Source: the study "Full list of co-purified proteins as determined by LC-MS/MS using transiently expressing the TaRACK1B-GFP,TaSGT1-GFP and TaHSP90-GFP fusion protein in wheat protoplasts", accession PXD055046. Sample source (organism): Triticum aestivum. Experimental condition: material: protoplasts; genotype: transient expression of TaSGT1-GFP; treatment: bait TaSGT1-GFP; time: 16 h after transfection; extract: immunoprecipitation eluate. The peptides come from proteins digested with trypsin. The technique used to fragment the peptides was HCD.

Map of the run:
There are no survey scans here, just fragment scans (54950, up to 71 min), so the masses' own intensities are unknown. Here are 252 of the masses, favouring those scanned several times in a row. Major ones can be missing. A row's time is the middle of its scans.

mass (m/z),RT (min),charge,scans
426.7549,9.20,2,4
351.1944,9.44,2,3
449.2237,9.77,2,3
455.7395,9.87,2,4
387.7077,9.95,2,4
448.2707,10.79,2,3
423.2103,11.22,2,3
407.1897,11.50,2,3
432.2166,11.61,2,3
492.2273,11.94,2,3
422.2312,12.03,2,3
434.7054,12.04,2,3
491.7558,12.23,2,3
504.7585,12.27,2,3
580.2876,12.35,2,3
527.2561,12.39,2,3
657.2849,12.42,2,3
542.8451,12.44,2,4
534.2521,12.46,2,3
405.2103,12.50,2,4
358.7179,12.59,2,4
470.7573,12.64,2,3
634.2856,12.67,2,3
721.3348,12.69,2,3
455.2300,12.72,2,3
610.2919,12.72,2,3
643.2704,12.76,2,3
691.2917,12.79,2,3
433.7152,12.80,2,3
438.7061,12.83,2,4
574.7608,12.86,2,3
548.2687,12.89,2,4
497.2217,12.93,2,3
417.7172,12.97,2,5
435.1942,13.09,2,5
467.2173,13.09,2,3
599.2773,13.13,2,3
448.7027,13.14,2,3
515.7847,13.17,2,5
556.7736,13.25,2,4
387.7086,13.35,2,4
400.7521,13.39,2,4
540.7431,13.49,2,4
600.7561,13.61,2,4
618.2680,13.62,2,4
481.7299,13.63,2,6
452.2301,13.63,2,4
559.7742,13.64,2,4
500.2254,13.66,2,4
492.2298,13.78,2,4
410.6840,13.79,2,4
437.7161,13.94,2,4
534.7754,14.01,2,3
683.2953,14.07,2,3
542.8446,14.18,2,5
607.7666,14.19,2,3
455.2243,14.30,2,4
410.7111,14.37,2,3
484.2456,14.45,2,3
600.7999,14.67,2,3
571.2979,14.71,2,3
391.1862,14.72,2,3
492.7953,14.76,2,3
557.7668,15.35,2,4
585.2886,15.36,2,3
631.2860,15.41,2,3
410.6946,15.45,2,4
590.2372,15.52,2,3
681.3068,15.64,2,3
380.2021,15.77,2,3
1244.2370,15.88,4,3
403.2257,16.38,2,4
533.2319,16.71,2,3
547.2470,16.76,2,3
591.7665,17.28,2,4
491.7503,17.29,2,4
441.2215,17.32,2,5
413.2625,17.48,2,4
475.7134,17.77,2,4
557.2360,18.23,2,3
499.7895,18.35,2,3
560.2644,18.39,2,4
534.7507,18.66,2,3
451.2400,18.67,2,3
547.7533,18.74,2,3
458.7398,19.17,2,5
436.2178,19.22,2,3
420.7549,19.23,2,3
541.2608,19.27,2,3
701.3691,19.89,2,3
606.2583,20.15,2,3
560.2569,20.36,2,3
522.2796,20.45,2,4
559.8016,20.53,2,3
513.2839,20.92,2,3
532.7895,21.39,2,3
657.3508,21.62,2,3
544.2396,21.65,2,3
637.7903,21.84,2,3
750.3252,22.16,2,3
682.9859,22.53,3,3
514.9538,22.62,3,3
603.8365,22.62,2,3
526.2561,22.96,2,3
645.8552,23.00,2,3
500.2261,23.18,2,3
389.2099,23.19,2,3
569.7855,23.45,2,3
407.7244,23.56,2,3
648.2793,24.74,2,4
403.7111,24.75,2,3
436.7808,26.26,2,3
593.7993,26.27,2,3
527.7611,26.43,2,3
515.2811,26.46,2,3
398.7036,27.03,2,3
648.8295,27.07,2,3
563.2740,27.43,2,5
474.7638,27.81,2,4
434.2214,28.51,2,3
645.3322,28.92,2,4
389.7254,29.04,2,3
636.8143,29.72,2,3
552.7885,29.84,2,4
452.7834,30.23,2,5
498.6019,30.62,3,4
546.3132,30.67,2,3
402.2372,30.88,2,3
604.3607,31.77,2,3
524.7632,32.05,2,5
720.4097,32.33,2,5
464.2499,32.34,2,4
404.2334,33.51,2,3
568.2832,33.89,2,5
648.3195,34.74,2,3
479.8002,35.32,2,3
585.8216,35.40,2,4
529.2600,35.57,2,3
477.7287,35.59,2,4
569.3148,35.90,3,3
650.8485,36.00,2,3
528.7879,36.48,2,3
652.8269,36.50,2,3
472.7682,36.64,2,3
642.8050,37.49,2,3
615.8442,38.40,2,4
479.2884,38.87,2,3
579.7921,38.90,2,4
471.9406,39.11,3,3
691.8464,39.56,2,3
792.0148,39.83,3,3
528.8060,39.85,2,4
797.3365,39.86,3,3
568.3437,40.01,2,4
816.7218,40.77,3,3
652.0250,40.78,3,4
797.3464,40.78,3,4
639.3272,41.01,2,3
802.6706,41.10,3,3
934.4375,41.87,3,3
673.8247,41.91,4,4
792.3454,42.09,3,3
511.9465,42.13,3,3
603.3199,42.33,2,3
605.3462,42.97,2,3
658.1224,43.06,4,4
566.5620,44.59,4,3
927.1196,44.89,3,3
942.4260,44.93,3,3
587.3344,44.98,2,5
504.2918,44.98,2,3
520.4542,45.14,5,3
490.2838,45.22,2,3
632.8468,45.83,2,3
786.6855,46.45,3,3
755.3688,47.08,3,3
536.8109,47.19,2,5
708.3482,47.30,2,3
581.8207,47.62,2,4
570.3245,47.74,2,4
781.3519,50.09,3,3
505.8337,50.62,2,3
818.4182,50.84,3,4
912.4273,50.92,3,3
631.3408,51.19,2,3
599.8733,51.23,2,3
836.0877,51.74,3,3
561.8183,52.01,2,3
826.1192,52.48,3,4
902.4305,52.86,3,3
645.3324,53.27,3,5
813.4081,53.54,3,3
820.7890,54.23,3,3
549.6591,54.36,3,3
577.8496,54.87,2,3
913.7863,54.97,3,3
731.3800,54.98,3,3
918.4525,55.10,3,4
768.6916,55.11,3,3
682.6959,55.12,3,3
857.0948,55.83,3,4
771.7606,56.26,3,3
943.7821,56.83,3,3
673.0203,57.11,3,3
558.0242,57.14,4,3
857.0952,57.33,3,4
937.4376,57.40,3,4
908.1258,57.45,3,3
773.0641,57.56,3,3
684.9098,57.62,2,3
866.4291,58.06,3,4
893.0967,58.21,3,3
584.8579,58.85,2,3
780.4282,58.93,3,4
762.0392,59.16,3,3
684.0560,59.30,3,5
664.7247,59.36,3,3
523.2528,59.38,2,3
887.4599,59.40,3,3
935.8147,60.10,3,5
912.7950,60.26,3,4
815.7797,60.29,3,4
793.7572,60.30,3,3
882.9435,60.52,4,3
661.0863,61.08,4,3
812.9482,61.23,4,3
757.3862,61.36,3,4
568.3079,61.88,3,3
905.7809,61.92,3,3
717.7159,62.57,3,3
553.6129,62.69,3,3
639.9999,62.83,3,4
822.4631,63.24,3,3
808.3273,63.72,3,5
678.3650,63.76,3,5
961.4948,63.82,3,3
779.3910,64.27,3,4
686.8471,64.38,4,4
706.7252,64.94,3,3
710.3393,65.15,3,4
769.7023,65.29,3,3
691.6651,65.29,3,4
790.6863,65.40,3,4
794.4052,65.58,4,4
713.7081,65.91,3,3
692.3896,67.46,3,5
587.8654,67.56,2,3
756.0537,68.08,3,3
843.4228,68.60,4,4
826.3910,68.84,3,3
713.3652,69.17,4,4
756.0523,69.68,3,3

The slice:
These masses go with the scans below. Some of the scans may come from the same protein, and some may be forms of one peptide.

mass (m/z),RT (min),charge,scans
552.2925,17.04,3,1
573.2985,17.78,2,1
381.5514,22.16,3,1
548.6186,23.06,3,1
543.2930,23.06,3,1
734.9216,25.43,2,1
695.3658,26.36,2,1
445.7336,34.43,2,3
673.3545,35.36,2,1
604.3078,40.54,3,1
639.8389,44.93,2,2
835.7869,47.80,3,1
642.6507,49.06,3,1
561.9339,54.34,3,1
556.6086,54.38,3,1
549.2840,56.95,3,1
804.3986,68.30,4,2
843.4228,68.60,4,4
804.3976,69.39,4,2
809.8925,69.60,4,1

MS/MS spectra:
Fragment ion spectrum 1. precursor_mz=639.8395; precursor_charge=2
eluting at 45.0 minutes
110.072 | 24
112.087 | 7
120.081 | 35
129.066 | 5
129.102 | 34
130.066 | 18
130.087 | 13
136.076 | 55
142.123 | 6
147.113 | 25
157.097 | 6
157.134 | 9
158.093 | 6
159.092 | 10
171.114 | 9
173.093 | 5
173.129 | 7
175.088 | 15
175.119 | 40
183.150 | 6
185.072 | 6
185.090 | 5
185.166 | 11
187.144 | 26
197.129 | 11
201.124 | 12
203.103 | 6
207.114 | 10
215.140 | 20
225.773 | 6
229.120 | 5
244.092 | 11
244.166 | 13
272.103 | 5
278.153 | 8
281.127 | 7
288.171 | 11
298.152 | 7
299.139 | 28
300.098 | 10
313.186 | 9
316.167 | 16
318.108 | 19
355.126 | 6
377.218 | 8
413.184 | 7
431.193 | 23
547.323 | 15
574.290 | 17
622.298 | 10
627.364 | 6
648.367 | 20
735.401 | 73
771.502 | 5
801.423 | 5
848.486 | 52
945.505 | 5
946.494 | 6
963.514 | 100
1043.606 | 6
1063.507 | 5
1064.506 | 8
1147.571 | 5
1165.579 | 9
Peak assignments: 175.119 = y1+ +R, 377.218 = y3+ +TT, 547.323 = y5+ +GL, 648.367 = y6+ +T, 735.401 = y7+ +S, 848.486 = y8+ +L, 963.514 = y9+ +D, 1165.579 = y10+ +W[Oxidation], 316.167 = b2+ +LW[Oxidation], 431.193 = b3+ +D, 158.093 = y1-NH3+, 945.505 = y9-H2O+, 946.494 = y9-NH3+, 1147.571 = y10-H2O+, 574.290 = y10-H2O++, 298.152 = b2-H2O+, 413.184 = b3-H2O+, 288.171 = a2+, 171.114 = internal GL, 173.129 = internal LS-CO, 187.144 = internal LT-CO, 197.129 = internal LT-H2O, 201.124 = internal LS, 203.103 = internal TT, 215.140 = internal LT, 229.120 = internal DL, 318.108 = internal W[Oxidation]D, 112.087 = imm R-NH3, 159.092 = imm W
Peptide matches:
* LW[Oxidation]DLSTGLTTR, 90%
Protein: Guanine nucleotide-binding protein subunit beta-like protein A (A0A3B5Y5J8)

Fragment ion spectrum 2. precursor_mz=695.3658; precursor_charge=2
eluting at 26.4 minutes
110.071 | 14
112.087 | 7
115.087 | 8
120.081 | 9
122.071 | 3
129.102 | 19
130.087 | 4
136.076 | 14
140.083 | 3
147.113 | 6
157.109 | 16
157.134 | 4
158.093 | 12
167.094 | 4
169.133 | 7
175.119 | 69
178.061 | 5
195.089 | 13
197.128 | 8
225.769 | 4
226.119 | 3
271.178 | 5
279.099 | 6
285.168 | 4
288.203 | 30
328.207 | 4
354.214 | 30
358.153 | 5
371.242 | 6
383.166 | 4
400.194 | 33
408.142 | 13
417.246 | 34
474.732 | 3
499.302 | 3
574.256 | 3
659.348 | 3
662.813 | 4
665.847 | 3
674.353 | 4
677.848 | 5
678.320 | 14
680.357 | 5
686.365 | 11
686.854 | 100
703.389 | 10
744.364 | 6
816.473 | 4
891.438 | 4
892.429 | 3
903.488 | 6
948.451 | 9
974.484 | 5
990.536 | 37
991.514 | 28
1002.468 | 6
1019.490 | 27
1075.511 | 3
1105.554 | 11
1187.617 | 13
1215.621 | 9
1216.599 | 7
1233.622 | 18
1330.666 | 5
Peak assignments: 175.119 = y1+ +R, 371.242 = y3+ +PV, 499.302 = y5+ +GA, 703.389 = y7+ +GF, 816.473 = y8+ +I, 990.536 = y10+ +SS, 1105.554 = y11+ +D, 1233.622 = y12+ +Q, 285.168 = b2+ +RQ, 400.194 = b3+ +D, 574.256 = b5+ +SS, 744.364 = b7+ +IG, 891.438 = b8+ +F, 948.451 = b9+ +G, 474.732 = b9++, 1019.490 = b10+ +A, 1215.621 = b12+ +PV, 157.109 = y1-H2O+, 158.093 = y1-NH3+, 354.214 = y3-NH3+, 1216.599 = y12-NH3+, 383.166 = b3-NH3+, 1002.468 = b10-NH3+, 1187.617 = a12+, 686.365 = parent-H2O++, 686.854 = parent-NH3++, 169.133 = internal PV-CO, 197.128 = internal PV, 226.119 = internal GAP, 112.087 = imm R-NH3, 120.081 = imm F
Peptide matches:
* RQDSSIGFGAPVR, 99%
Protein: Clp ATPase C-terminal domain-containing protein (CFC21_092574, A0A9R1MUC7)

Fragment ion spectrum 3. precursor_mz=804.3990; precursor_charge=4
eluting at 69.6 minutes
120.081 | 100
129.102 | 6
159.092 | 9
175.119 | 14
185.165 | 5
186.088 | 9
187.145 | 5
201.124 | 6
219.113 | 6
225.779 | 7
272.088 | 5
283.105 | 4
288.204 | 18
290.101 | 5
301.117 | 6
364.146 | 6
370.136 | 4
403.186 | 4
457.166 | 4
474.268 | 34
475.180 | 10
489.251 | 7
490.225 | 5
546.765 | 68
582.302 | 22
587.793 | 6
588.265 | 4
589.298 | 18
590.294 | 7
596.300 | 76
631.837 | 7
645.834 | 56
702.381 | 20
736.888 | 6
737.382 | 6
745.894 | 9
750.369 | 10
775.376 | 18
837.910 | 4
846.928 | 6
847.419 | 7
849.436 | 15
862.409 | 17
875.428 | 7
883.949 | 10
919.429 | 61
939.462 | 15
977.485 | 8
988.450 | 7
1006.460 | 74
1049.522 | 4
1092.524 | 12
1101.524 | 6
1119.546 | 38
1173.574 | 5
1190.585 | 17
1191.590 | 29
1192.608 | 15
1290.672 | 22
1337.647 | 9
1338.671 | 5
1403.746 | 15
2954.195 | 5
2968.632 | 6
Peak assignments: 175.119 = y1+ +R, 288.204 = y2+ +L, 474.268 = y4+ +GE, 589.298 = y5+ +D, 775.376 = y6+ +W, 862.409 = y7+ +S, 919.429 = y8+ +G, 1006.460 = y9+ +S, 1119.546 = y10+ +L, 1190.585 = y11+ +A, 1337.647 = y12+ +F, 750.369 = b7+, 849.436 = b8+ +V, 977.485 = b9+ +Q, 489.251 = b9++, 1092.524 = b10+ +D, 546.765 = b10++, 1191.590 = b11+ +V, 596.300 = b11++, 1290.672 = b12+ +V, 645.834 = b12++, 1403.746 = b13+ +I, 702.381 = b13++, 745.894 = b14++ +S, 846.928 = b16++ +SD, 875.428 = b17++ +G, 939.462 = b18++ +Q, 988.450 = y9-H2O+, 1101.524 = y10-H2O+, 1173.574 = b11-H2O+, 587.793 = b11-NH3++, 736.888 = b14-H2O++, 737.382 = b14-NH3++, 837.910 = b16-H2O++, 187.145 = a2+, 186.088 = internal GQ, 201.124 = internal IS, 219.113 = internal FA, 272.088 = internal SSD-H2O, 290.101 = internal SSD, 301.117 = internal DGQ, 403.186 = internal ISSD, 120.081 = imm F, 159.092 = imm W
Peptide matches:
* LTGHGHFVQDVVISSDGQFALSGSWDGELR, 55%
* LTGHGHFVQDVVLSSDGQFALSGSWDGELR, 30%
Protein: Guanine nucleotide-binding protein subunit beta-like protein A (A0A3B5Y5J8)

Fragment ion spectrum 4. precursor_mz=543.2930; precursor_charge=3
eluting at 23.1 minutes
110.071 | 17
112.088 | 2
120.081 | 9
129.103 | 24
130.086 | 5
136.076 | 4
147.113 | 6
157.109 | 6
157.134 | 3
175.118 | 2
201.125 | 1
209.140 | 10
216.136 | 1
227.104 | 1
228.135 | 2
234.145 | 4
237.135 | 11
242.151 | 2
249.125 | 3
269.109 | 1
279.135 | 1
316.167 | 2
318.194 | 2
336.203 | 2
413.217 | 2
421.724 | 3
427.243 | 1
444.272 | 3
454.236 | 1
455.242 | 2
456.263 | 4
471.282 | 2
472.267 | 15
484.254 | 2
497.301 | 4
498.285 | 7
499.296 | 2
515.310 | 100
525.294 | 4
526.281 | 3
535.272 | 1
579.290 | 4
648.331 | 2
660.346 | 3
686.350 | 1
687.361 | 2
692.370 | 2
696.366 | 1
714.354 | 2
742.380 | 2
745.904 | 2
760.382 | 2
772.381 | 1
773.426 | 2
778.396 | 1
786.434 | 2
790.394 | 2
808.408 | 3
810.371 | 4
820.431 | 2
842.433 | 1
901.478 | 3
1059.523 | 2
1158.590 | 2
Peak assignments: none made
Peptide matches: none found

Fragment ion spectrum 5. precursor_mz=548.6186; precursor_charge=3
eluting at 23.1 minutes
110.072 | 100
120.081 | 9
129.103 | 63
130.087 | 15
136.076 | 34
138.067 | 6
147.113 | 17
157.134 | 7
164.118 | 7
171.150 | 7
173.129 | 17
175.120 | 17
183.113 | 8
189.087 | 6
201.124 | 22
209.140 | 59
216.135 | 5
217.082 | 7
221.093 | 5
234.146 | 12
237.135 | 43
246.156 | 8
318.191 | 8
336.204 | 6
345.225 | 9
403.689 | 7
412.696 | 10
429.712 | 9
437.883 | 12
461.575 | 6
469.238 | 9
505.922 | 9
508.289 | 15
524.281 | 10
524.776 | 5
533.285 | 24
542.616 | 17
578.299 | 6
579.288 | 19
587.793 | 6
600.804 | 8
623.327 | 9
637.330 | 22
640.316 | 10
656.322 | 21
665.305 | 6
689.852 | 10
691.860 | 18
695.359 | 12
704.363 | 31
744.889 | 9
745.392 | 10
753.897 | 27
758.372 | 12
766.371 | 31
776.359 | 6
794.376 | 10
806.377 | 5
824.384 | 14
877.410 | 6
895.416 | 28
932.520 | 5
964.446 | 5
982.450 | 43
Peak assignments: 147.113 = y1+ +K, 234.146 = y2+ +S, 824.384 = y7+, 412.696 = y7++, 533.285 = y9++ +LK, 704.363 = y12++ +VQD, 753.897 = y13++ +V, 237.135 = b2+ +HV, 336.204 = b3+ +V, 579.288 = b5+ +QD, 656.322 = b11++, 129.103 = y1-H2O+, 130.087 = y1-NH3+, 216.135 = y2-H2O+, 806.377 = y7-H2O+, 403.689 = y7-H2O++, 524.281 = y9-H2O++, 524.776 = y9-NH3++, 695.359 = y12-H2O++, 744.889 = y13-H2O++, 318.191 = b3-H2O+, 209.140 = a2+, 542.616 = parent-H2O+++, 110.072 = imm H, 745.392 = y13-H2O++ isotope
Peptide matches:
* HVVQDLKPEVQVSK and a calcium ion in place of two protons (+37.947 Da), position not fixed by the fragments, 90%
Protein: Guanine nucleotide-binding protein subunit beta-like protein A (A0A3B5Y5J8)

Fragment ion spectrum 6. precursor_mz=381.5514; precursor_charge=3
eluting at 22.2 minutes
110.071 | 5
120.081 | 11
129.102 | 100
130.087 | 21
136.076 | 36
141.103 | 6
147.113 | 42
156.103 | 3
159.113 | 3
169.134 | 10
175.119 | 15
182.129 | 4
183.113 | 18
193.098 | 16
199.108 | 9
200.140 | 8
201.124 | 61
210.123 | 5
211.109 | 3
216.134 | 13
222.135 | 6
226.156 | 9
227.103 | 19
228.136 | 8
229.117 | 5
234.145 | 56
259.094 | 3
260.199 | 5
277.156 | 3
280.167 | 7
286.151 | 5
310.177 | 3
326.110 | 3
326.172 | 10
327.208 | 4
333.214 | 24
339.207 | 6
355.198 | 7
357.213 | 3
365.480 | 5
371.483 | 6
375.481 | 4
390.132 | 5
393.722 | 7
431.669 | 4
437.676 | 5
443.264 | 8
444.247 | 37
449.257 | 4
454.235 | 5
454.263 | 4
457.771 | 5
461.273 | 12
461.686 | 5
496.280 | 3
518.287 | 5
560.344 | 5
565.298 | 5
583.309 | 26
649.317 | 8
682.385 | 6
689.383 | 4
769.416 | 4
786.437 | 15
Peak assignments: 147.113 = y1+ +K, 234.145 = y2+ +S, 333.214 = y3+ +V, 461.273 = y4+ +Q, 560.344 = y5+ +V, 689.383 = y6+ +E, 786.437 = y7+ +P, 393.722 = y7++, 457.771 = y8++ +K, 229.117 = b2+ +DL, 357.213 = b3+ +K, 454.263 = b4+ +P, 583.309 = b5+ +E, 682.385 = b6+ +V, 129.102 = y1-H2O+, 130.087 = y1-NH3+, 216.134 = y2-H2O+, 443.264 = y4-H2O+, 444.247 = y4-NH3+, 222.135 = y4-H2O++, 769.416 = y7-NH3+, 449.257 = y8-NH3++, 211.109 = b2-H2O+, 339.207 = b3-H2O+, 565.298 = b5-H2O+, 201.124 = a2+, 199.108 = internal PE-CO, 200.140 = internal VQ-CO, 226.156 = internal KP, 227.103 = internal PE, 228.136 = internal VQ, 326.172 = internal PEV, 355.198 = internal KPE
Peptide matches:
* DLKPEVQVSK, 99%
Protein: Guanine nucleotide-binding protein subunit beta-like protein A (A0A3B5Y5J8)

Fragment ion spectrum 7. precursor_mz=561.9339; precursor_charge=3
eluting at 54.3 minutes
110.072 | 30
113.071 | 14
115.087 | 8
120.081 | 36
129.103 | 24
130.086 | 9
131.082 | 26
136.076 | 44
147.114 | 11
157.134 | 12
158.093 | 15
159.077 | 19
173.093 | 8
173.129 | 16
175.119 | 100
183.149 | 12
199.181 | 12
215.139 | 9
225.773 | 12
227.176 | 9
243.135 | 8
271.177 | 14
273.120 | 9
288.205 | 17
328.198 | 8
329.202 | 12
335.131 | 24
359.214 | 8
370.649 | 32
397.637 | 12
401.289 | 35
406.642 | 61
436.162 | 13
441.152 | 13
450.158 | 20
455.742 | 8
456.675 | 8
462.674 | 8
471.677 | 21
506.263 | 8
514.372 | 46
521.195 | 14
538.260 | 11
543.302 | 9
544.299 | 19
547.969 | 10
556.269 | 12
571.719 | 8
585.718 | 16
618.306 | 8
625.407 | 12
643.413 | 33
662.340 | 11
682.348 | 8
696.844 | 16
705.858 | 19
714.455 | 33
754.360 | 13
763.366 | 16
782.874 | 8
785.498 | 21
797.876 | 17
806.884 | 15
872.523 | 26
Peak assignments: 175.119 = y1+ +R, 288.205 = y2+ +I, 401.289 = y3+ +L, 514.372 = y4+ +L, 643.413 = y5+ +E, 714.455 = y6+ +A, 785.498 = y7+ +A, 872.523 = y8+ +S, 662.340 = y12++, 705.858 = y13++ +S, 763.366 = y14++ +D, 806.884 = y15++ +S, 538.260 = y15+++, 159.077 = b2+ +AS, 158.093 = y1-NH3+, 271.177 = y2-NH3+, 625.407 = y5-H2O+, 618.306 = y11-NH3++, 696.844 = y13-H2O++, 754.360 = y14-H2O++, 797.876 = y15-H2O++, 131.082 = a2+, 556.269 = parent-NH3+++, 199.181 = internal LL-CO, 215.139 = internal EL-CO, 227.176 = internal LL, 243.135 = internal EL, 273.120 = internal SAN
Peptide matches:
* ASDSANLDSAAELLIR with a calcium ion in place of two protons (+37.947 Da) (unlocalised), 80%
* ASDSANLDSAAELLLR, carrying a calcium ion in place of two protons (+37.947 Da) at an undetermined site, 10%

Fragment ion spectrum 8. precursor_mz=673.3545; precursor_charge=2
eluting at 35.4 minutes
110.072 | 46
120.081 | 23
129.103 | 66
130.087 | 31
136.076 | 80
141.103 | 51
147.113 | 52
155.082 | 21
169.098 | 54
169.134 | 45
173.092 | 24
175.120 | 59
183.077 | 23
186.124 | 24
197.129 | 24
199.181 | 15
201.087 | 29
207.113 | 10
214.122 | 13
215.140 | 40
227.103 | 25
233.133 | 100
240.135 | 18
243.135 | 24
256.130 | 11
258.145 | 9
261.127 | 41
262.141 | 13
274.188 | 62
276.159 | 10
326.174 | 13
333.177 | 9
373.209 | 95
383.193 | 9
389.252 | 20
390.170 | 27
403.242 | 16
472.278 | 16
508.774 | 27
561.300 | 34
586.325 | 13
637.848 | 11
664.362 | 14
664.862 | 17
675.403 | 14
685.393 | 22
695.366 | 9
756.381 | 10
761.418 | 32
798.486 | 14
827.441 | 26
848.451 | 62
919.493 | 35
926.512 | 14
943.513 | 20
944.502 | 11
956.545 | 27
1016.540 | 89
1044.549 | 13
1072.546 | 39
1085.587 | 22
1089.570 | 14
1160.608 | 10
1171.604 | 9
Peak assignments: 147.113 = y1+ +K, 276.159 = y2+ +E, 373.209 = y3+ +P, 472.278 = y4+ +V, 586.325 = y5+ +N, 685.393 = y6+ +V, 956.545 = y9+ +GTI, 1085.587 = y10+ +E, 261.127 = b2+ +M[Oxidation]L, 390.170 = b3+ +E, 129.103 = y1-H2O+, 130.087 = y1-NH3+, 258.145 = y2-H2O+, 197.129 = b2-CH4SO+, 326.174 = b3-CH4SO+, 383.193 = b4-CH4SO+, 233.133 = a2+
Peptide matches:
* M[Oxidation]LEGTIVNVPEK, 99%
Protein: Clp ATPase C-terminal domain-containing protein (CFC21_092574, A0A9R1MUC7)

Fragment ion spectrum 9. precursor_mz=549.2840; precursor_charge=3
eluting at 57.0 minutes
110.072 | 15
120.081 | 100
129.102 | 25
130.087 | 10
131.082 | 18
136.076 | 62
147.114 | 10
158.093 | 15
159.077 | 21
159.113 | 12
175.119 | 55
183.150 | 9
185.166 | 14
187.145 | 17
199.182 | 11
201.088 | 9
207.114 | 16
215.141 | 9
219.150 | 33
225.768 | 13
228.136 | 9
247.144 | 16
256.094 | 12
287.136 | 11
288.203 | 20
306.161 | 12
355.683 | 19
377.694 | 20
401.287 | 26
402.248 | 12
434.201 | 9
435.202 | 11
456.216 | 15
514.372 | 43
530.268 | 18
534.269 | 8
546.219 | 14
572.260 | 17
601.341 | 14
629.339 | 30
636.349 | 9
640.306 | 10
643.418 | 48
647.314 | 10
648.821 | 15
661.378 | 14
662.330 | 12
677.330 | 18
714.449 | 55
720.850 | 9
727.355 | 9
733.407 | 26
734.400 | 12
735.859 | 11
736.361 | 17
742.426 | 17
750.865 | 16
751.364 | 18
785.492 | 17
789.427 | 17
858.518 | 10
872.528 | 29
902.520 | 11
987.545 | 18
Peak assignments: 175.119 = y1+ +R, 288.203 = y2+ +L, 401.287 = y3+ +L, 514.372 = y4+ +L, 643.418 = y5+ +E, 714.449 = y6+ +A, 785.492 = y7+ +A, 872.528 = y8+ +S, 987.545 = y9+ +D, 159.077 = b2+ +AS, 546.219 = b6+, 158.093 = y1-NH3+, 256.094 = b3-H2O+, 131.082 = a2+
Peptide matches:
* ASDSANLDSAAELLLR, 50%
* ASDSANLDSAAELLIR, 50%
Another precursor seems to contribute: RSTGQVLLQLLEMR [z=3] - 306.161 = y2+, 435.202 = y3+, 530.268 = b5+, 629.339 = b6+, 742.426 = b7+, 789.427 = y6+, 902.520 = y7+

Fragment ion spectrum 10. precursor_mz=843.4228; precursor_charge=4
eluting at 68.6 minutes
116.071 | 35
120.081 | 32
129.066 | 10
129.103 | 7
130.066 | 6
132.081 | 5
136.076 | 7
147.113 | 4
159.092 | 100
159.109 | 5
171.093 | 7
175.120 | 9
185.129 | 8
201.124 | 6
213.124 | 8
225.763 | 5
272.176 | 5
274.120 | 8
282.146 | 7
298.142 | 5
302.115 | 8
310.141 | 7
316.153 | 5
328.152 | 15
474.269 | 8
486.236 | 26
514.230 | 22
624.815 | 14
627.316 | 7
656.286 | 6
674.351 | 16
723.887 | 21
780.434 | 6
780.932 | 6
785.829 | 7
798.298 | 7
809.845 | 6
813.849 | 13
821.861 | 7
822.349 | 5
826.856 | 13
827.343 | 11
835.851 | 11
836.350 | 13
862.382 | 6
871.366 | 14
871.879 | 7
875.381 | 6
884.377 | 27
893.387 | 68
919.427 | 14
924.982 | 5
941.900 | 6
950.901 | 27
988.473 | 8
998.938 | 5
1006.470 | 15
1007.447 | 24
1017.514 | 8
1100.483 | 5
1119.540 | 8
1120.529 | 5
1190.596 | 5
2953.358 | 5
Peak assignments: 175.120 = y1+ +R, 474.269 = y4+ +GEL, 919.427 = y8+, 1006.470 = y9+ +S, 1119.540 = y10+ +L, 1190.596 = y11+ +A, 624.815 = b11++, 674.351 = b12++ +V, 723.887 = b13++ +V, 780.434 = b14++ +I, 924.982 = b17++ +SSD, 1017.514 = b19++ +GQ, 120.081 = imm F, 159.092 = imm W, 780.932 = b14++ isotope
Peptide matches:
* RLTGHGHFVQDVVISSDGQFALSGSWDGELR, 55%
* RLTGHGHFVQDVVLSSDGQFALSGSWDGELR, 30%
Protein: Guanine nucleotide-binding protein subunit beta-like protein A (A0A3B5Y5J8)

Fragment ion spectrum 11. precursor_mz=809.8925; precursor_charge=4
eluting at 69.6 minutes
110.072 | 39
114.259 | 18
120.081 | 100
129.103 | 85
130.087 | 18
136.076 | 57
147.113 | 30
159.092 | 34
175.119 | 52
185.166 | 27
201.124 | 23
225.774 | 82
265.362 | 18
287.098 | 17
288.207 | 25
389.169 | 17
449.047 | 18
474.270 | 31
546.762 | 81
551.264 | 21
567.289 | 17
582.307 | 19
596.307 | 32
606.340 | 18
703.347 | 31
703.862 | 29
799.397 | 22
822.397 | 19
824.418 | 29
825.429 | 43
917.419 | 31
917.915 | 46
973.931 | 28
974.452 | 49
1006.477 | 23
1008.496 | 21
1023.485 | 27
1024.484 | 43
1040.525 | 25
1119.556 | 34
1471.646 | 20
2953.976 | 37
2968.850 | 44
Peak assignments: 175.119 = y1+ +R, 288.207 = y2+ +L, 474.270 = y4+ +GE, 1006.477 = y9+, 1119.556 = y10+ +L, 917.419 = y17++, 973.931 = y18++ +I, 1023.485 = y19++ +V, 546.762 = b10++, 596.307 = b11++ +V, 551.264 = y10-H2O++, 389.169 = internal GHGH, 110.072 = imm H, 120.081 = imm F, 159.092 = imm W, 917.915 = y17++ isotope
Peptide matches:
* LTGHGHFVQDVVISSDGQFALSGSWDGELR + a sodium ion in place of a proton (+21.982 Da) (site open), 35%
Protein: Guanine nucleotide-binding protein subunit beta-like protein A (A0A3B5Y5J8), if the peptide is right

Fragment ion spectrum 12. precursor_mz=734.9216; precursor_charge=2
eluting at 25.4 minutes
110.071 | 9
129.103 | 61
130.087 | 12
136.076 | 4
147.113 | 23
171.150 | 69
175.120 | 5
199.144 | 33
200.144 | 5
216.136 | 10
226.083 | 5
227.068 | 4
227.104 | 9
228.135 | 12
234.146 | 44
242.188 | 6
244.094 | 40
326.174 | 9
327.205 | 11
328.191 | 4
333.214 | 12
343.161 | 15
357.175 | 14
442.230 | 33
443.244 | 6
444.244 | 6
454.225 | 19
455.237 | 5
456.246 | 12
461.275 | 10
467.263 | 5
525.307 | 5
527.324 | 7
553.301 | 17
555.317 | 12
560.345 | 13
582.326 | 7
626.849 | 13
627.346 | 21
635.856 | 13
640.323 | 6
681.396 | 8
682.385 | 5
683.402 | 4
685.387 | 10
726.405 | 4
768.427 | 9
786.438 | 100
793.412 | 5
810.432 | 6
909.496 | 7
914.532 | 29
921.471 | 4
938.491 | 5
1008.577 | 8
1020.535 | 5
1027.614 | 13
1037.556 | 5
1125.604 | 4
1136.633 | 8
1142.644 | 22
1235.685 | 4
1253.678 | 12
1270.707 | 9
Relative to scan 6, the neutral mass is about 326.20 Da heavier. Shared peaks include that scan's y1+, y2+, y3+, y4+, y5+ and y7+. Shifted by that mass: that scan's b2+ to 555.317 (b5+ here), b3+ to 683.402 (b6+ here), b5+ to 909.496 (b8+ here), b6+ to 1008.577 (b9+ here).
Peak assignments: 147.113 = y1+ +K, 234.146 = y2+ +S, 333.214 = y3+ +V, 461.275 = y4+ +Q, 560.345 = y5+ +V, 786.438 = y7+ +PE, 914.532 = y8+ +K, 1027.614 = y9+ +L, 1142.644 = y10+ +D, 1270.707 = y11+ +Q, 635.856 = y11++, 685.387 = y12++ +V, 199.144 = b2+ +VV, 327.205 = b3+ +Q, 442.230 = b4+ +D, 555.317 = b5+ +L, 683.402 = b6+ +K, 909.496 = b8+ +PE, 1008.577 = b9+ +V, 1136.633 = b10+ +Q, 1235.685 = b11+ +V, 129.103 = y1-H2O+, 130.087 = y1-NH3+, 216.136 = y2-H2O+, 444.244 = y4-NH3+, 768.427 = y7-H2O+, 1125.604 = y10-NH3+, 1253.678 = y11-NH3+, 626.849 = y11-H2O++, 627.346 = y11-NH3++, 171.150 = a2+, 527.324 = a5+, 726.405 = parent-NH3++, 227.104 = internal PE, 228.135 = internal VQ, 242.188 = internal LK, 244.094 = internal QD, 326.174 = internal PEV, 343.161 = internal VQD, 357.175 = internal QDL, 456.246 = internal VQDL, 553.301 = internal PEVQV
Peptide matches:
* VVQDLKPEVQVSK, 99%
Protein: Guanine nucleotide-binding protein subunit beta-like protein A (A0A3B5Y5J8)

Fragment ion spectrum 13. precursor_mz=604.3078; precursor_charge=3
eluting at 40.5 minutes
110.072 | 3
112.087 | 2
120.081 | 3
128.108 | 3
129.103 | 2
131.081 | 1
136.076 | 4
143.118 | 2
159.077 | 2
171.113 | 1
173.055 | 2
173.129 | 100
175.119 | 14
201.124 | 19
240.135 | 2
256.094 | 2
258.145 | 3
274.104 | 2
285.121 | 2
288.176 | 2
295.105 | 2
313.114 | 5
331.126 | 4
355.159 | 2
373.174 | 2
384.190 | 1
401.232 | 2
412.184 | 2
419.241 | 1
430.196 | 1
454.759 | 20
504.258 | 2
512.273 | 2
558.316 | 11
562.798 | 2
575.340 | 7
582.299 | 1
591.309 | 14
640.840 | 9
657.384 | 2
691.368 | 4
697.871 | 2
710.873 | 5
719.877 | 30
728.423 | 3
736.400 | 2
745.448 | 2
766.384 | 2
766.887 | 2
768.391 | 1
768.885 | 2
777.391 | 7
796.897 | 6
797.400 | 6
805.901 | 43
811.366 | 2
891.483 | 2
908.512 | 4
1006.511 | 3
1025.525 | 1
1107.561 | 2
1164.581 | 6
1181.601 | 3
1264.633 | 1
Peak assignments: 175.119 = y1+ +R, 575.340 = y4+ +PFR, 288.176 = y4++, 745.448 = y6+ +AV, 908.512 = y7+ +Y, 454.759 = y7++, 512.273 = y8++ +D, 562.798 = y9++ +T, 1181.601 = y10+ +G, 591.309 = y10++, 640.840 = y11++ +V, 691.368 = y12++ +T, 719.877 = y13++ +G, 777.391 = y14++ +D, 805.901 = y15++ +G, 201.124 = b2+ +SL, 258.145 = b3+ +G, 373.174 = b4+ +D, 430.196 = b5+ +G, 558.316 = y4-NH3+, 657.384 = y5-NH3+, 728.423 = y6-NH3+, 891.483 = y7-NH3+, 1006.511 = y8-NH3+, 1107.561 = y9-NH3+, 1164.581 = y10-NH3+, 582.299 = y10-H2O++, 710.873 = y13-H2O++, 768.391 = y14-H2O++, 796.897 = y15-H2O++, 240.135 = b3-H2O+, 355.159 = b4-H2O+, 412.184 = b5-H2O+, 173.129 = a2+, 131.081 = internal GT-CO, 143.118 = internal LG-CO, 159.077 = internal GT, 171.113 = internal LG, 173.055 = internal GD, 256.094 = internal DGT-H2O, 274.104 = internal DGT, 331.126 = internal GDGT, 401.232 = internal PFR, 112.087 = imm R-NH3, 120.081 = imm F, 136.076 = imm Y, 797.400 = y15-H2O++ isotope
Peptide matches:
* SLGDGTVGTDYAVPFRR, 99%
Protein: Guanine nucleotide-binding protein subunit beta-like protein A (A0A3B5Y5J8)

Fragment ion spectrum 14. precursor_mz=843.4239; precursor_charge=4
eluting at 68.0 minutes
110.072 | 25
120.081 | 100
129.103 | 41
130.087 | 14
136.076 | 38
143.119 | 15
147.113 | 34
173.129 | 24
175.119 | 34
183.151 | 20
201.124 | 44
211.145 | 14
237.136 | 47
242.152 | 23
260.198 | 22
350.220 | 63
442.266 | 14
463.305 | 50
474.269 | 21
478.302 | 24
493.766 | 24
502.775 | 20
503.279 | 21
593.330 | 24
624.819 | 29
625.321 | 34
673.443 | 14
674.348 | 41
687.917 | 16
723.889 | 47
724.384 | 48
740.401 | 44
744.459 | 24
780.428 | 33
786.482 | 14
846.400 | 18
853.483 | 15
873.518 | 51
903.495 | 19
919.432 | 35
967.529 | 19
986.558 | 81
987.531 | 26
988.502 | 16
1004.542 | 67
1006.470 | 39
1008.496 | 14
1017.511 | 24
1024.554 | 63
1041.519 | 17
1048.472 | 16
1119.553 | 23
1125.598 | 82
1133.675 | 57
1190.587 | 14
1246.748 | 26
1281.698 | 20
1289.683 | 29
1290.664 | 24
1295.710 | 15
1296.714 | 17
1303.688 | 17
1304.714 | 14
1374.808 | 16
Peak assignments: 175.119 = y1+ +R, 474.269 = y4+ +GEL, 919.432 = y8+, 1006.470 = y9+ +S, 1119.553 = y10+ +L, 1190.587 = y11+ +A, 503.279 = b9++, 624.819 = b11++ +QD, 674.348 = b12++ +V, 723.889 = b13++ +V, 780.428 = b14++ +I, 1017.511 = b19++, 987.531 = b9-H2O+, 988.502 = b9-NH3+, 1008.496 = b19-H2O++, 110.072 = imm H, 120.081 = imm F, 625.321 = b11++ isotope, 724.384 = b13++ isotope
Peptide matches:
* RLTGHGHFVQDVVISSDGQFALSGSWDGELR, 55%
* RLTGHGHFVQDVVLSSDGQFALSGSWDGELR, 30%
Protein: Guanine nucleotide-binding protein subunit beta-like protein A (A0A3B5Y5J8)

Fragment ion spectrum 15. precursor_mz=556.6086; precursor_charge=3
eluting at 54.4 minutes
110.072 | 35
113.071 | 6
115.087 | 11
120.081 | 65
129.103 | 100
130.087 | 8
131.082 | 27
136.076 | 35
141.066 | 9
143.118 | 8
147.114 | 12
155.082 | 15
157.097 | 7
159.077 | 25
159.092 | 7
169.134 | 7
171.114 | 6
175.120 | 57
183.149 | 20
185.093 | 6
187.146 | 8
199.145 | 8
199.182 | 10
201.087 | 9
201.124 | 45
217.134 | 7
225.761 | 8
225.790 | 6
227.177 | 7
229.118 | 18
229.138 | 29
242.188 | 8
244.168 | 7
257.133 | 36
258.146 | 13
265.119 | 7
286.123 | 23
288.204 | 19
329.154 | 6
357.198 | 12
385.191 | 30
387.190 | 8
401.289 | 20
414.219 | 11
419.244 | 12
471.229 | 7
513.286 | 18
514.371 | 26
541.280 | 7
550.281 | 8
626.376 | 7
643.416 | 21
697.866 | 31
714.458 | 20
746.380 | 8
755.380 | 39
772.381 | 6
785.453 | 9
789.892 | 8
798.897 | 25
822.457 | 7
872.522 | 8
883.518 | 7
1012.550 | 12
Peak assignments: 175.120 = y1+ +R, 288.204 = y2+ +I, 401.289 = y3+ +L, 514.371 = y4+ +L, 643.416 = y5+ +E, 714.458 = y6+ +A, 872.522 = y8+ +SA, 697.866 = y13++, 755.380 = y14++ +D, 798.897 = y15++ +S, 159.077 = b2+ +AS, 746.380 = y14-H2O++, 789.892 = y15-H2O++, 141.066 = b2-H2O+, 131.082 = a2+
Peptide matches:
* ASDSANLDSAAELLIR, carrying a sodium ion in place of a proton (+21.982 Da) at an undetermined site, 80%
* ASDSANLDSAAELLLR with a sodium ion in place of a proton (+21.982 Da) (unlocalised), 10%

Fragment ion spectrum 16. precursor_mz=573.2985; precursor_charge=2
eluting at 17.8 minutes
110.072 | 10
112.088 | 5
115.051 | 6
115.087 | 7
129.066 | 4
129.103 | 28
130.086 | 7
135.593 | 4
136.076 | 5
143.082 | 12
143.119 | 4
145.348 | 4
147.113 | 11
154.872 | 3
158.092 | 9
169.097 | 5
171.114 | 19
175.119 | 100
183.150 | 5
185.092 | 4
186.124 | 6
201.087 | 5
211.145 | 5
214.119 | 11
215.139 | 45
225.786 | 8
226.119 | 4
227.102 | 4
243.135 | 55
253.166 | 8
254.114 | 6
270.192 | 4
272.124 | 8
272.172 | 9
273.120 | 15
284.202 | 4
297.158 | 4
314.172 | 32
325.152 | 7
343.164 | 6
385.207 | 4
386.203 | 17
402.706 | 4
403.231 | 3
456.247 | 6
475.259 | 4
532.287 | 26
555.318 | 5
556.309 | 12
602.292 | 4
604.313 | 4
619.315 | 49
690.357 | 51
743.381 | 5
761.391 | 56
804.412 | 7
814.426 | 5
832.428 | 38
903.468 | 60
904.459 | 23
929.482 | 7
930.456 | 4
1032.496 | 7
Peak assignments: 175.119 = y1+ +R, 475.259 = y5+, 532.287 = y6+ +G, 619.315 = y7+ +S, 690.357 = y8+ +A, 761.391 = y9+ +A, 832.428 = y10+ +A, 903.468 = y11+ +A, 1032.496 = y12+ +E, 243.135 = b2+ +LE, 314.172 = b3+ +A, 385.207 = b4+ +A, 456.247 = b5+ +A, 158.092 = y1-NH3+, 602.292 = y7-NH3+, 743.381 = y9-H2O+, 814.426 = y10-H2O+, 215.139 = a2+, 115.087 = internal AA-CO, 129.066 = internal GA, 143.082 = internal AA, 201.087 = internal EA, 214.119 = internal AAA, 254.114 = internal EAA-H2O, 272.124 = internal EAA, 343.164 = internal EAAA, 112.088 = imm R-NH3
Peptide matches:
* LEAAAASGASAAR, 99%
Protein: Adenylyl cyclase-associated protein (CFC21_053380, A0A9R1K7U7)

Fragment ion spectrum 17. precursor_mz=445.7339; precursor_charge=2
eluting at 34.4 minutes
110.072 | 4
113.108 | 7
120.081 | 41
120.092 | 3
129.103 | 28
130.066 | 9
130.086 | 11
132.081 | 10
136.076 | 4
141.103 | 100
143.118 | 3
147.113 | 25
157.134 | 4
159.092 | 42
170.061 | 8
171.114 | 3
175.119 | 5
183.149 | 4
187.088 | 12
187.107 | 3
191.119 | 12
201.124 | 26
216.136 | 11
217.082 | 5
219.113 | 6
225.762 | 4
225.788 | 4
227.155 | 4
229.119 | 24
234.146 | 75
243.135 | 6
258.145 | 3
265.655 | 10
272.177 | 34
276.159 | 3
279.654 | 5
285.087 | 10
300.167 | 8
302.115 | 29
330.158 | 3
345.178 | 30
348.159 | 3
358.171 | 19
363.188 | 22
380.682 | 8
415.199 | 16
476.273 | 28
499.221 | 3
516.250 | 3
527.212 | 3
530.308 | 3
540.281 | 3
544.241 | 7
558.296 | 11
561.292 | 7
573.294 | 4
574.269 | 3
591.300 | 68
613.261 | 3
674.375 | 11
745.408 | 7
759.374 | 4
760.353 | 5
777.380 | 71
Peak assignments: 147.113 = y1+ +K, 234.146 = y2+ +S, 363.188 = y3+ +E, 476.273 = y4+ +L, 591.300 = y5+ +D, 777.380 = y6+ +W, 415.199 = b3+ +IWD, 129.103 = y1-H2O+, 130.086 = y1-NH3+, 216.136 = y2-H2O+, 345.178 = y3-H2O+, 573.294 = y5-H2O+, 574.269 = y5-NH3+, 759.374 = y6-H2O+, 760.353 = y6-NH3+, 380.682 = y6-NH3++, 272.177 = a2+, 201.124 = internal DL-CO, 217.082 = internal ES, 229.119 = internal DL, 243.135 = internal LE, 302.115 = internal WD, 544.241 = internal WDLE, 159.092 = imm W
Peptide matches:
* IWDLESK, 99%
Protein: Guanine nucleotide-binding protein subunit beta-like protein A (A0A3B5Y5J8)

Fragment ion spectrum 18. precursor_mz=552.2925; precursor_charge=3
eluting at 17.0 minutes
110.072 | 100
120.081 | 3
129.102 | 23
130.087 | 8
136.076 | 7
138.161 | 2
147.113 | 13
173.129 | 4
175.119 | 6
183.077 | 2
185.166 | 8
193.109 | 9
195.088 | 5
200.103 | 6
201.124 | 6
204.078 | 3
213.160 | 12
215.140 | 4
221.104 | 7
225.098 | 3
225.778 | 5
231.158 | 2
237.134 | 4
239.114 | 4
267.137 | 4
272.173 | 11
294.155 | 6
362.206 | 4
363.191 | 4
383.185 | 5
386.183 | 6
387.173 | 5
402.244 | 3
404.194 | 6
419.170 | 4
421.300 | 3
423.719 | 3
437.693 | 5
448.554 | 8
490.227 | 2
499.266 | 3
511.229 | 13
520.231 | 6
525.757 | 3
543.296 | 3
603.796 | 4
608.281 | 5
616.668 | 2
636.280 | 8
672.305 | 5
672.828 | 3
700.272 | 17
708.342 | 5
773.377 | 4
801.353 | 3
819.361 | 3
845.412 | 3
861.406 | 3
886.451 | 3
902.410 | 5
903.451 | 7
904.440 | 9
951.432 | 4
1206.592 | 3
Peak assignments: 147.113 = y1+ +K, 362.206 = y3+ +SQ, 499.266 = y4+ +H, 383.185 = y6++ +EH, 951.432 = y8+ +AD, 525.757 = y9++ +V, 1206.592 = y11+ +GV, 603.796 = y11++, 448.554 = y12+++ +H, 213.160 = b2+ +VL, 129.102 = y1-H2O+, 130.087 = y1-NH3+, 185.166 = a2+, 294.155 = internal VHG, 110.072 = imm H
Peptide matches:
* VLVHGVVADEHHSQK, 99%
Protein: O-methyltransferase domain-containing protein (LOC123087946, A0A3B6I0I5)

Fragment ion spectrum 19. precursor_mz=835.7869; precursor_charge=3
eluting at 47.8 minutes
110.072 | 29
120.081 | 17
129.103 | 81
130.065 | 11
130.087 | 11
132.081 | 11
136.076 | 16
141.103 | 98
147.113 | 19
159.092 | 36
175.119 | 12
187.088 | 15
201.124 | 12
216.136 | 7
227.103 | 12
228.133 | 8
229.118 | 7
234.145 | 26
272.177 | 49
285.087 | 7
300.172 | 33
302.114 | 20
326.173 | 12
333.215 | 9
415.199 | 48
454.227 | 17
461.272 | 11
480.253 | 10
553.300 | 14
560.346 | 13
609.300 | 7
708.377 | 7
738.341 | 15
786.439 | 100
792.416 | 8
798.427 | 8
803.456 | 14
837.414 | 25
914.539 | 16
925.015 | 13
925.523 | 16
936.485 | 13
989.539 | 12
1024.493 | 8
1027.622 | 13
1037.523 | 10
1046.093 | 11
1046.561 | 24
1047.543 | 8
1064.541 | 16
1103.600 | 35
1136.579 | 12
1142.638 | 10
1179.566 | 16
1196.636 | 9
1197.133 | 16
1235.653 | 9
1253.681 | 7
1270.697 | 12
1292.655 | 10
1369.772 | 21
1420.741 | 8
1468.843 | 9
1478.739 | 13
Relative to scan 12, this peptide measures about 1036.51 Da heavier. Shared peaks include scan 12's y3+, y4+, y5+, y7+, y8+, y9+, y10+ and y11+. Moved by the same mass: scan 12's b2+ to 1235.653 (b10+ here), b4+ to 1478.739 (b12+ here).
Peak assignments: 147.113 = y1+ +K, 234.145 = y2+ +S, 333.215 = y3+ +V, 461.272 = y4+ +Q, 560.346 = y5+ +V, 786.439 = y7+ +PE, 914.539 = y8+ +K, 1027.622 = y9+ +L, 1142.638 = y10+ +D, 1270.697 = y11+ +Q, 1369.772 = y12+ +V, 1468.843 = y13+ +V, 803.456 = y14++ +H, 925.015 = y16++ +SK[Formyl], 989.539 = y17++ +E, 1046.093 = y18++ +L, 1103.600 = y19++ +D, 1196.636 = y20++ +W, 300.172 = b2+ +IW, 415.199 = b3+ +D, 1037.523 = b8+, 1136.579 = b9+ +V, 1235.653 = b10+ +V, 1478.739 = b12+ +QD, 129.103 = y1-H2O+, 130.087 = y1-NH3+, 216.136 = y2-H2O+, 1253.681 = y11-NH3+, 272.177 = a2+, 201.124 = internal DL-CO, 227.103 = internal PE, 228.133 = internal VQ, 229.118 = internal DL, 302.114 = internal WD, 326.173 = internal PEV, 553.300 = internal PEVQV, 110.072 = imm H, 159.092 = imm W, 925.523 = y16++ isotope, 1197.133 = y20++ isotope
Peptide matches:
* IWDLESK[Formyl]HVVQDLKPEVQVSK, 85%
Protein: Guanine nucleotide-binding protein subunit beta-like protein A (A0A3B5Y5J8)

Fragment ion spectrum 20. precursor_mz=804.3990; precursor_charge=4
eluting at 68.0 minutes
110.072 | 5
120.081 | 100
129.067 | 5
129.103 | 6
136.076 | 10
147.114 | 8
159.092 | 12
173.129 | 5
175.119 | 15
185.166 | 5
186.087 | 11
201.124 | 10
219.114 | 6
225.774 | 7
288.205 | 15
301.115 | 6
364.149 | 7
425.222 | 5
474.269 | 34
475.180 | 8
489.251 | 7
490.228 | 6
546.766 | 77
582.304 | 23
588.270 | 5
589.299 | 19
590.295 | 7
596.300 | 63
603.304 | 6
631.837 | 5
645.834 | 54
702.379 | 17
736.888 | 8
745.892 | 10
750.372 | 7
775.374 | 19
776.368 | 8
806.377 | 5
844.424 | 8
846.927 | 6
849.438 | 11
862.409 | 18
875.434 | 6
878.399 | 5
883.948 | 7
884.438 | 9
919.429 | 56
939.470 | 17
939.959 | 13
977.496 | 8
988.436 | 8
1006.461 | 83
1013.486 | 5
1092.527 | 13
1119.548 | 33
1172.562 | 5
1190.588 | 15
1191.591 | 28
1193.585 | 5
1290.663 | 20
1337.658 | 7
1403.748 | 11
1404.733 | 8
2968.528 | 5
Peak assignments: 175.119 = y1+ +R, 288.205 = y2+ +L, 474.269 = y4+ +GE, 589.299 = y5+ +D, 775.374 = y6+ +W, 862.409 = y7+ +S, 919.429 = y8+ +G, 1006.461 = y9+ +S, 1119.548 = y10+ +L, 1190.588 = y11+ +A, 1337.658 = y12+ +F, 603.304 = b6+, 750.372 = b7+ +F, 849.438 = b8+ +V, 425.222 = b8++, 977.496 = b9+ +Q, 489.251 = b9++, 1092.527 = b10+ +D, 546.766 = b10++, 1191.591 = b11+ +V, 596.300 = b11++, 1290.663 = b12+ +V, 645.834 = b12++, 1403.748 = b13+ +I, 702.379 = b13++, 745.892 = b14++ +S, 846.927 = b16++ +SD, 875.434 = b17++ +G, 939.470 = b18++ +Q, 1172.562 = y11-H2O+, 736.888 = b14-H2O++, 173.129 = internal IS-CO, 186.087 = internal GQ, 201.124 = internal IS, 219.114 = internal FA, 301.115 = internal DGQ, 490.228 = internal FVQD, 110.072 = imm H, 120.081 = imm F, 159.092 = imm W
Peptide matches:
* LTGHGHFVQDVVISSDGQFALSGSWDGELR, 55%
* LTGHGHFVQDVVLSSDGQFALSGSWDGELR, 30%
Protein: Guanine nucleotide-binding protein subunit beta-like protein A (A0A3B5Y5J8)

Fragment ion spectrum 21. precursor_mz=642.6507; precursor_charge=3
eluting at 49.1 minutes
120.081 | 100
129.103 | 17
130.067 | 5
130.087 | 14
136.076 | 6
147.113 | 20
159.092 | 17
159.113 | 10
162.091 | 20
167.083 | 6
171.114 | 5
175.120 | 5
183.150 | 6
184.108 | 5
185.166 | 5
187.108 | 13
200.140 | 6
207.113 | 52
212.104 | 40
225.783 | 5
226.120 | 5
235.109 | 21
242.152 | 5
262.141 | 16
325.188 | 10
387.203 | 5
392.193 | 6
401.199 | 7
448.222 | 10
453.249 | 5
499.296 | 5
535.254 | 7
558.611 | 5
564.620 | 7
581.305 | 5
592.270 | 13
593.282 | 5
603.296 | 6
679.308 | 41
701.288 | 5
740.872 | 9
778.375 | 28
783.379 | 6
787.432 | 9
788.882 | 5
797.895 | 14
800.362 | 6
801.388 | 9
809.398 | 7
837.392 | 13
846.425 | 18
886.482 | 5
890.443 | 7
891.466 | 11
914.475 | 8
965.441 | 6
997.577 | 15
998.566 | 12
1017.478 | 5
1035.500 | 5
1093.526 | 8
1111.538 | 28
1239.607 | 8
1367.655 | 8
Peak assignments: none made
Peptide matches: unidentified

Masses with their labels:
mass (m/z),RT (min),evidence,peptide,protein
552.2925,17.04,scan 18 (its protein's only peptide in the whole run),VLVHGVVADEHHSQK,O-methyltransferase domain-containing protein (A0A3B6I0I5) (rests on one peptide)
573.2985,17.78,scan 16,LEAAAASGASAAR,Adenylyl cyclase-associated protein (A0A9R1K7U7)
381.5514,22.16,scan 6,DLKPEVQVSK,Guanine nucleotide-binding protein subunit beta-like protein A (A0A3B5Y5J8)
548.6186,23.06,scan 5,HVVQDLKPEVQVSK with a calcium ion in place of two protons (+37.947 Da); the site is not settled,Guanine nucleotide-binding protein subunit beta-like protein A (A0A3B5Y5J8)
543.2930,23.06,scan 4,unknown,-
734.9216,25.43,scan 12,VVQDLKPEVQVSK,Guanine nucleotide-binding protein subunit beta-like protein A (A0A3B5Y5J8)
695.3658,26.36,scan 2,RQDSSIGFGAPVR,Clp ATPase C-terminal domain-containing protein (A0A9R1MUC7)
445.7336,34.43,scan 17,IWDLESK,Guanine nucleotide-binding protein subunit beta-like protein A (A0A3B5Y5J8)
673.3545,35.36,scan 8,M[Oxidation]LEGTIVNVPEK,Clp ATPase C-terminal domain-containing protein (A0A9R1MUC7)
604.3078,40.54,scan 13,SLGDGTVGTDYAVPFRR,Guanine nucleotide-binding protein subunit beta-like protein A (A0A3B5Y5J8)
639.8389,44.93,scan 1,LW[Oxidation]DLSTGLTTR,Guanine nucleotide-binding protein subunit beta-like protein A (A0A3B5Y5J8)
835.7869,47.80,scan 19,IWDLESK[Formyl]HVVQDLKPEVQVSK,Guanine nucleotide-binding protein subunit beta-like protein A (A0A3B5Y5J8)
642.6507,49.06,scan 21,unknown,-
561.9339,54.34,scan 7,ASDSANLDSAAELLIR with a calcium ion in place of two protons (+37.947 Da); the site is not settled (I or L uncertain),-
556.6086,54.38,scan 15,"ASDSANLDSAAELLIR, carrying a sodium ion in place of a proton (+21.982 Da) at an undetermined site (I or L uncertain)",-
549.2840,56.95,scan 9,ASDSANLDSAAELLLR (I or L uncertain),-
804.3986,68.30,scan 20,LTGHGHFVQDVVISSDGQFALSGSWDGELR (I or L uncertain),Guanine nucleotide-binding protein subunit beta-like protein A (A0A3B5Y5J8)
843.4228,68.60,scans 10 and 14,RLTGHGHFVQDVVISSDGQFALSGSWDGELR (I or L uncertain),Guanine nucleotide-binding protein subunit beta-like protein A (A0A3B5Y5J8)
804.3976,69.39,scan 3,LTGHGHFVQDVVISSDGQFALSGSWDGELR (I or L uncertain),Guanine nucleotide-binding protein subunit beta-like protein A (A0A3B5Y5J8)
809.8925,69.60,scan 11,LTGHGHFVQDVVISSDGQFALSGSWDGELR with a sodium ion in place of a proton (+21.982 Da) (unlocalised) (only a guess),"Guanine nucleotide-binding protein subunit beta-like protein A (A0A3B5Y5J8), if the peptide is right"

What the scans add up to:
- Scans 1, 3, 5, 6, 10, 12, 13, 14, 17, 19 and 20: 9 peptides of Guanine nucleotide-binding protein subunit beta-like protein A (A0A3B5Y5J8). These scans cover residues 54-111 and 275-295 of its 335 residues. Scan 11 may belong here too.
- Scans 2 and 8: 2 peptides of Clp ATPase C-terminal domain-containing protein (CFC21_092574, A0A9R1MUC7). These scans cover residues 390-401 and 438-450 of its 639 residues.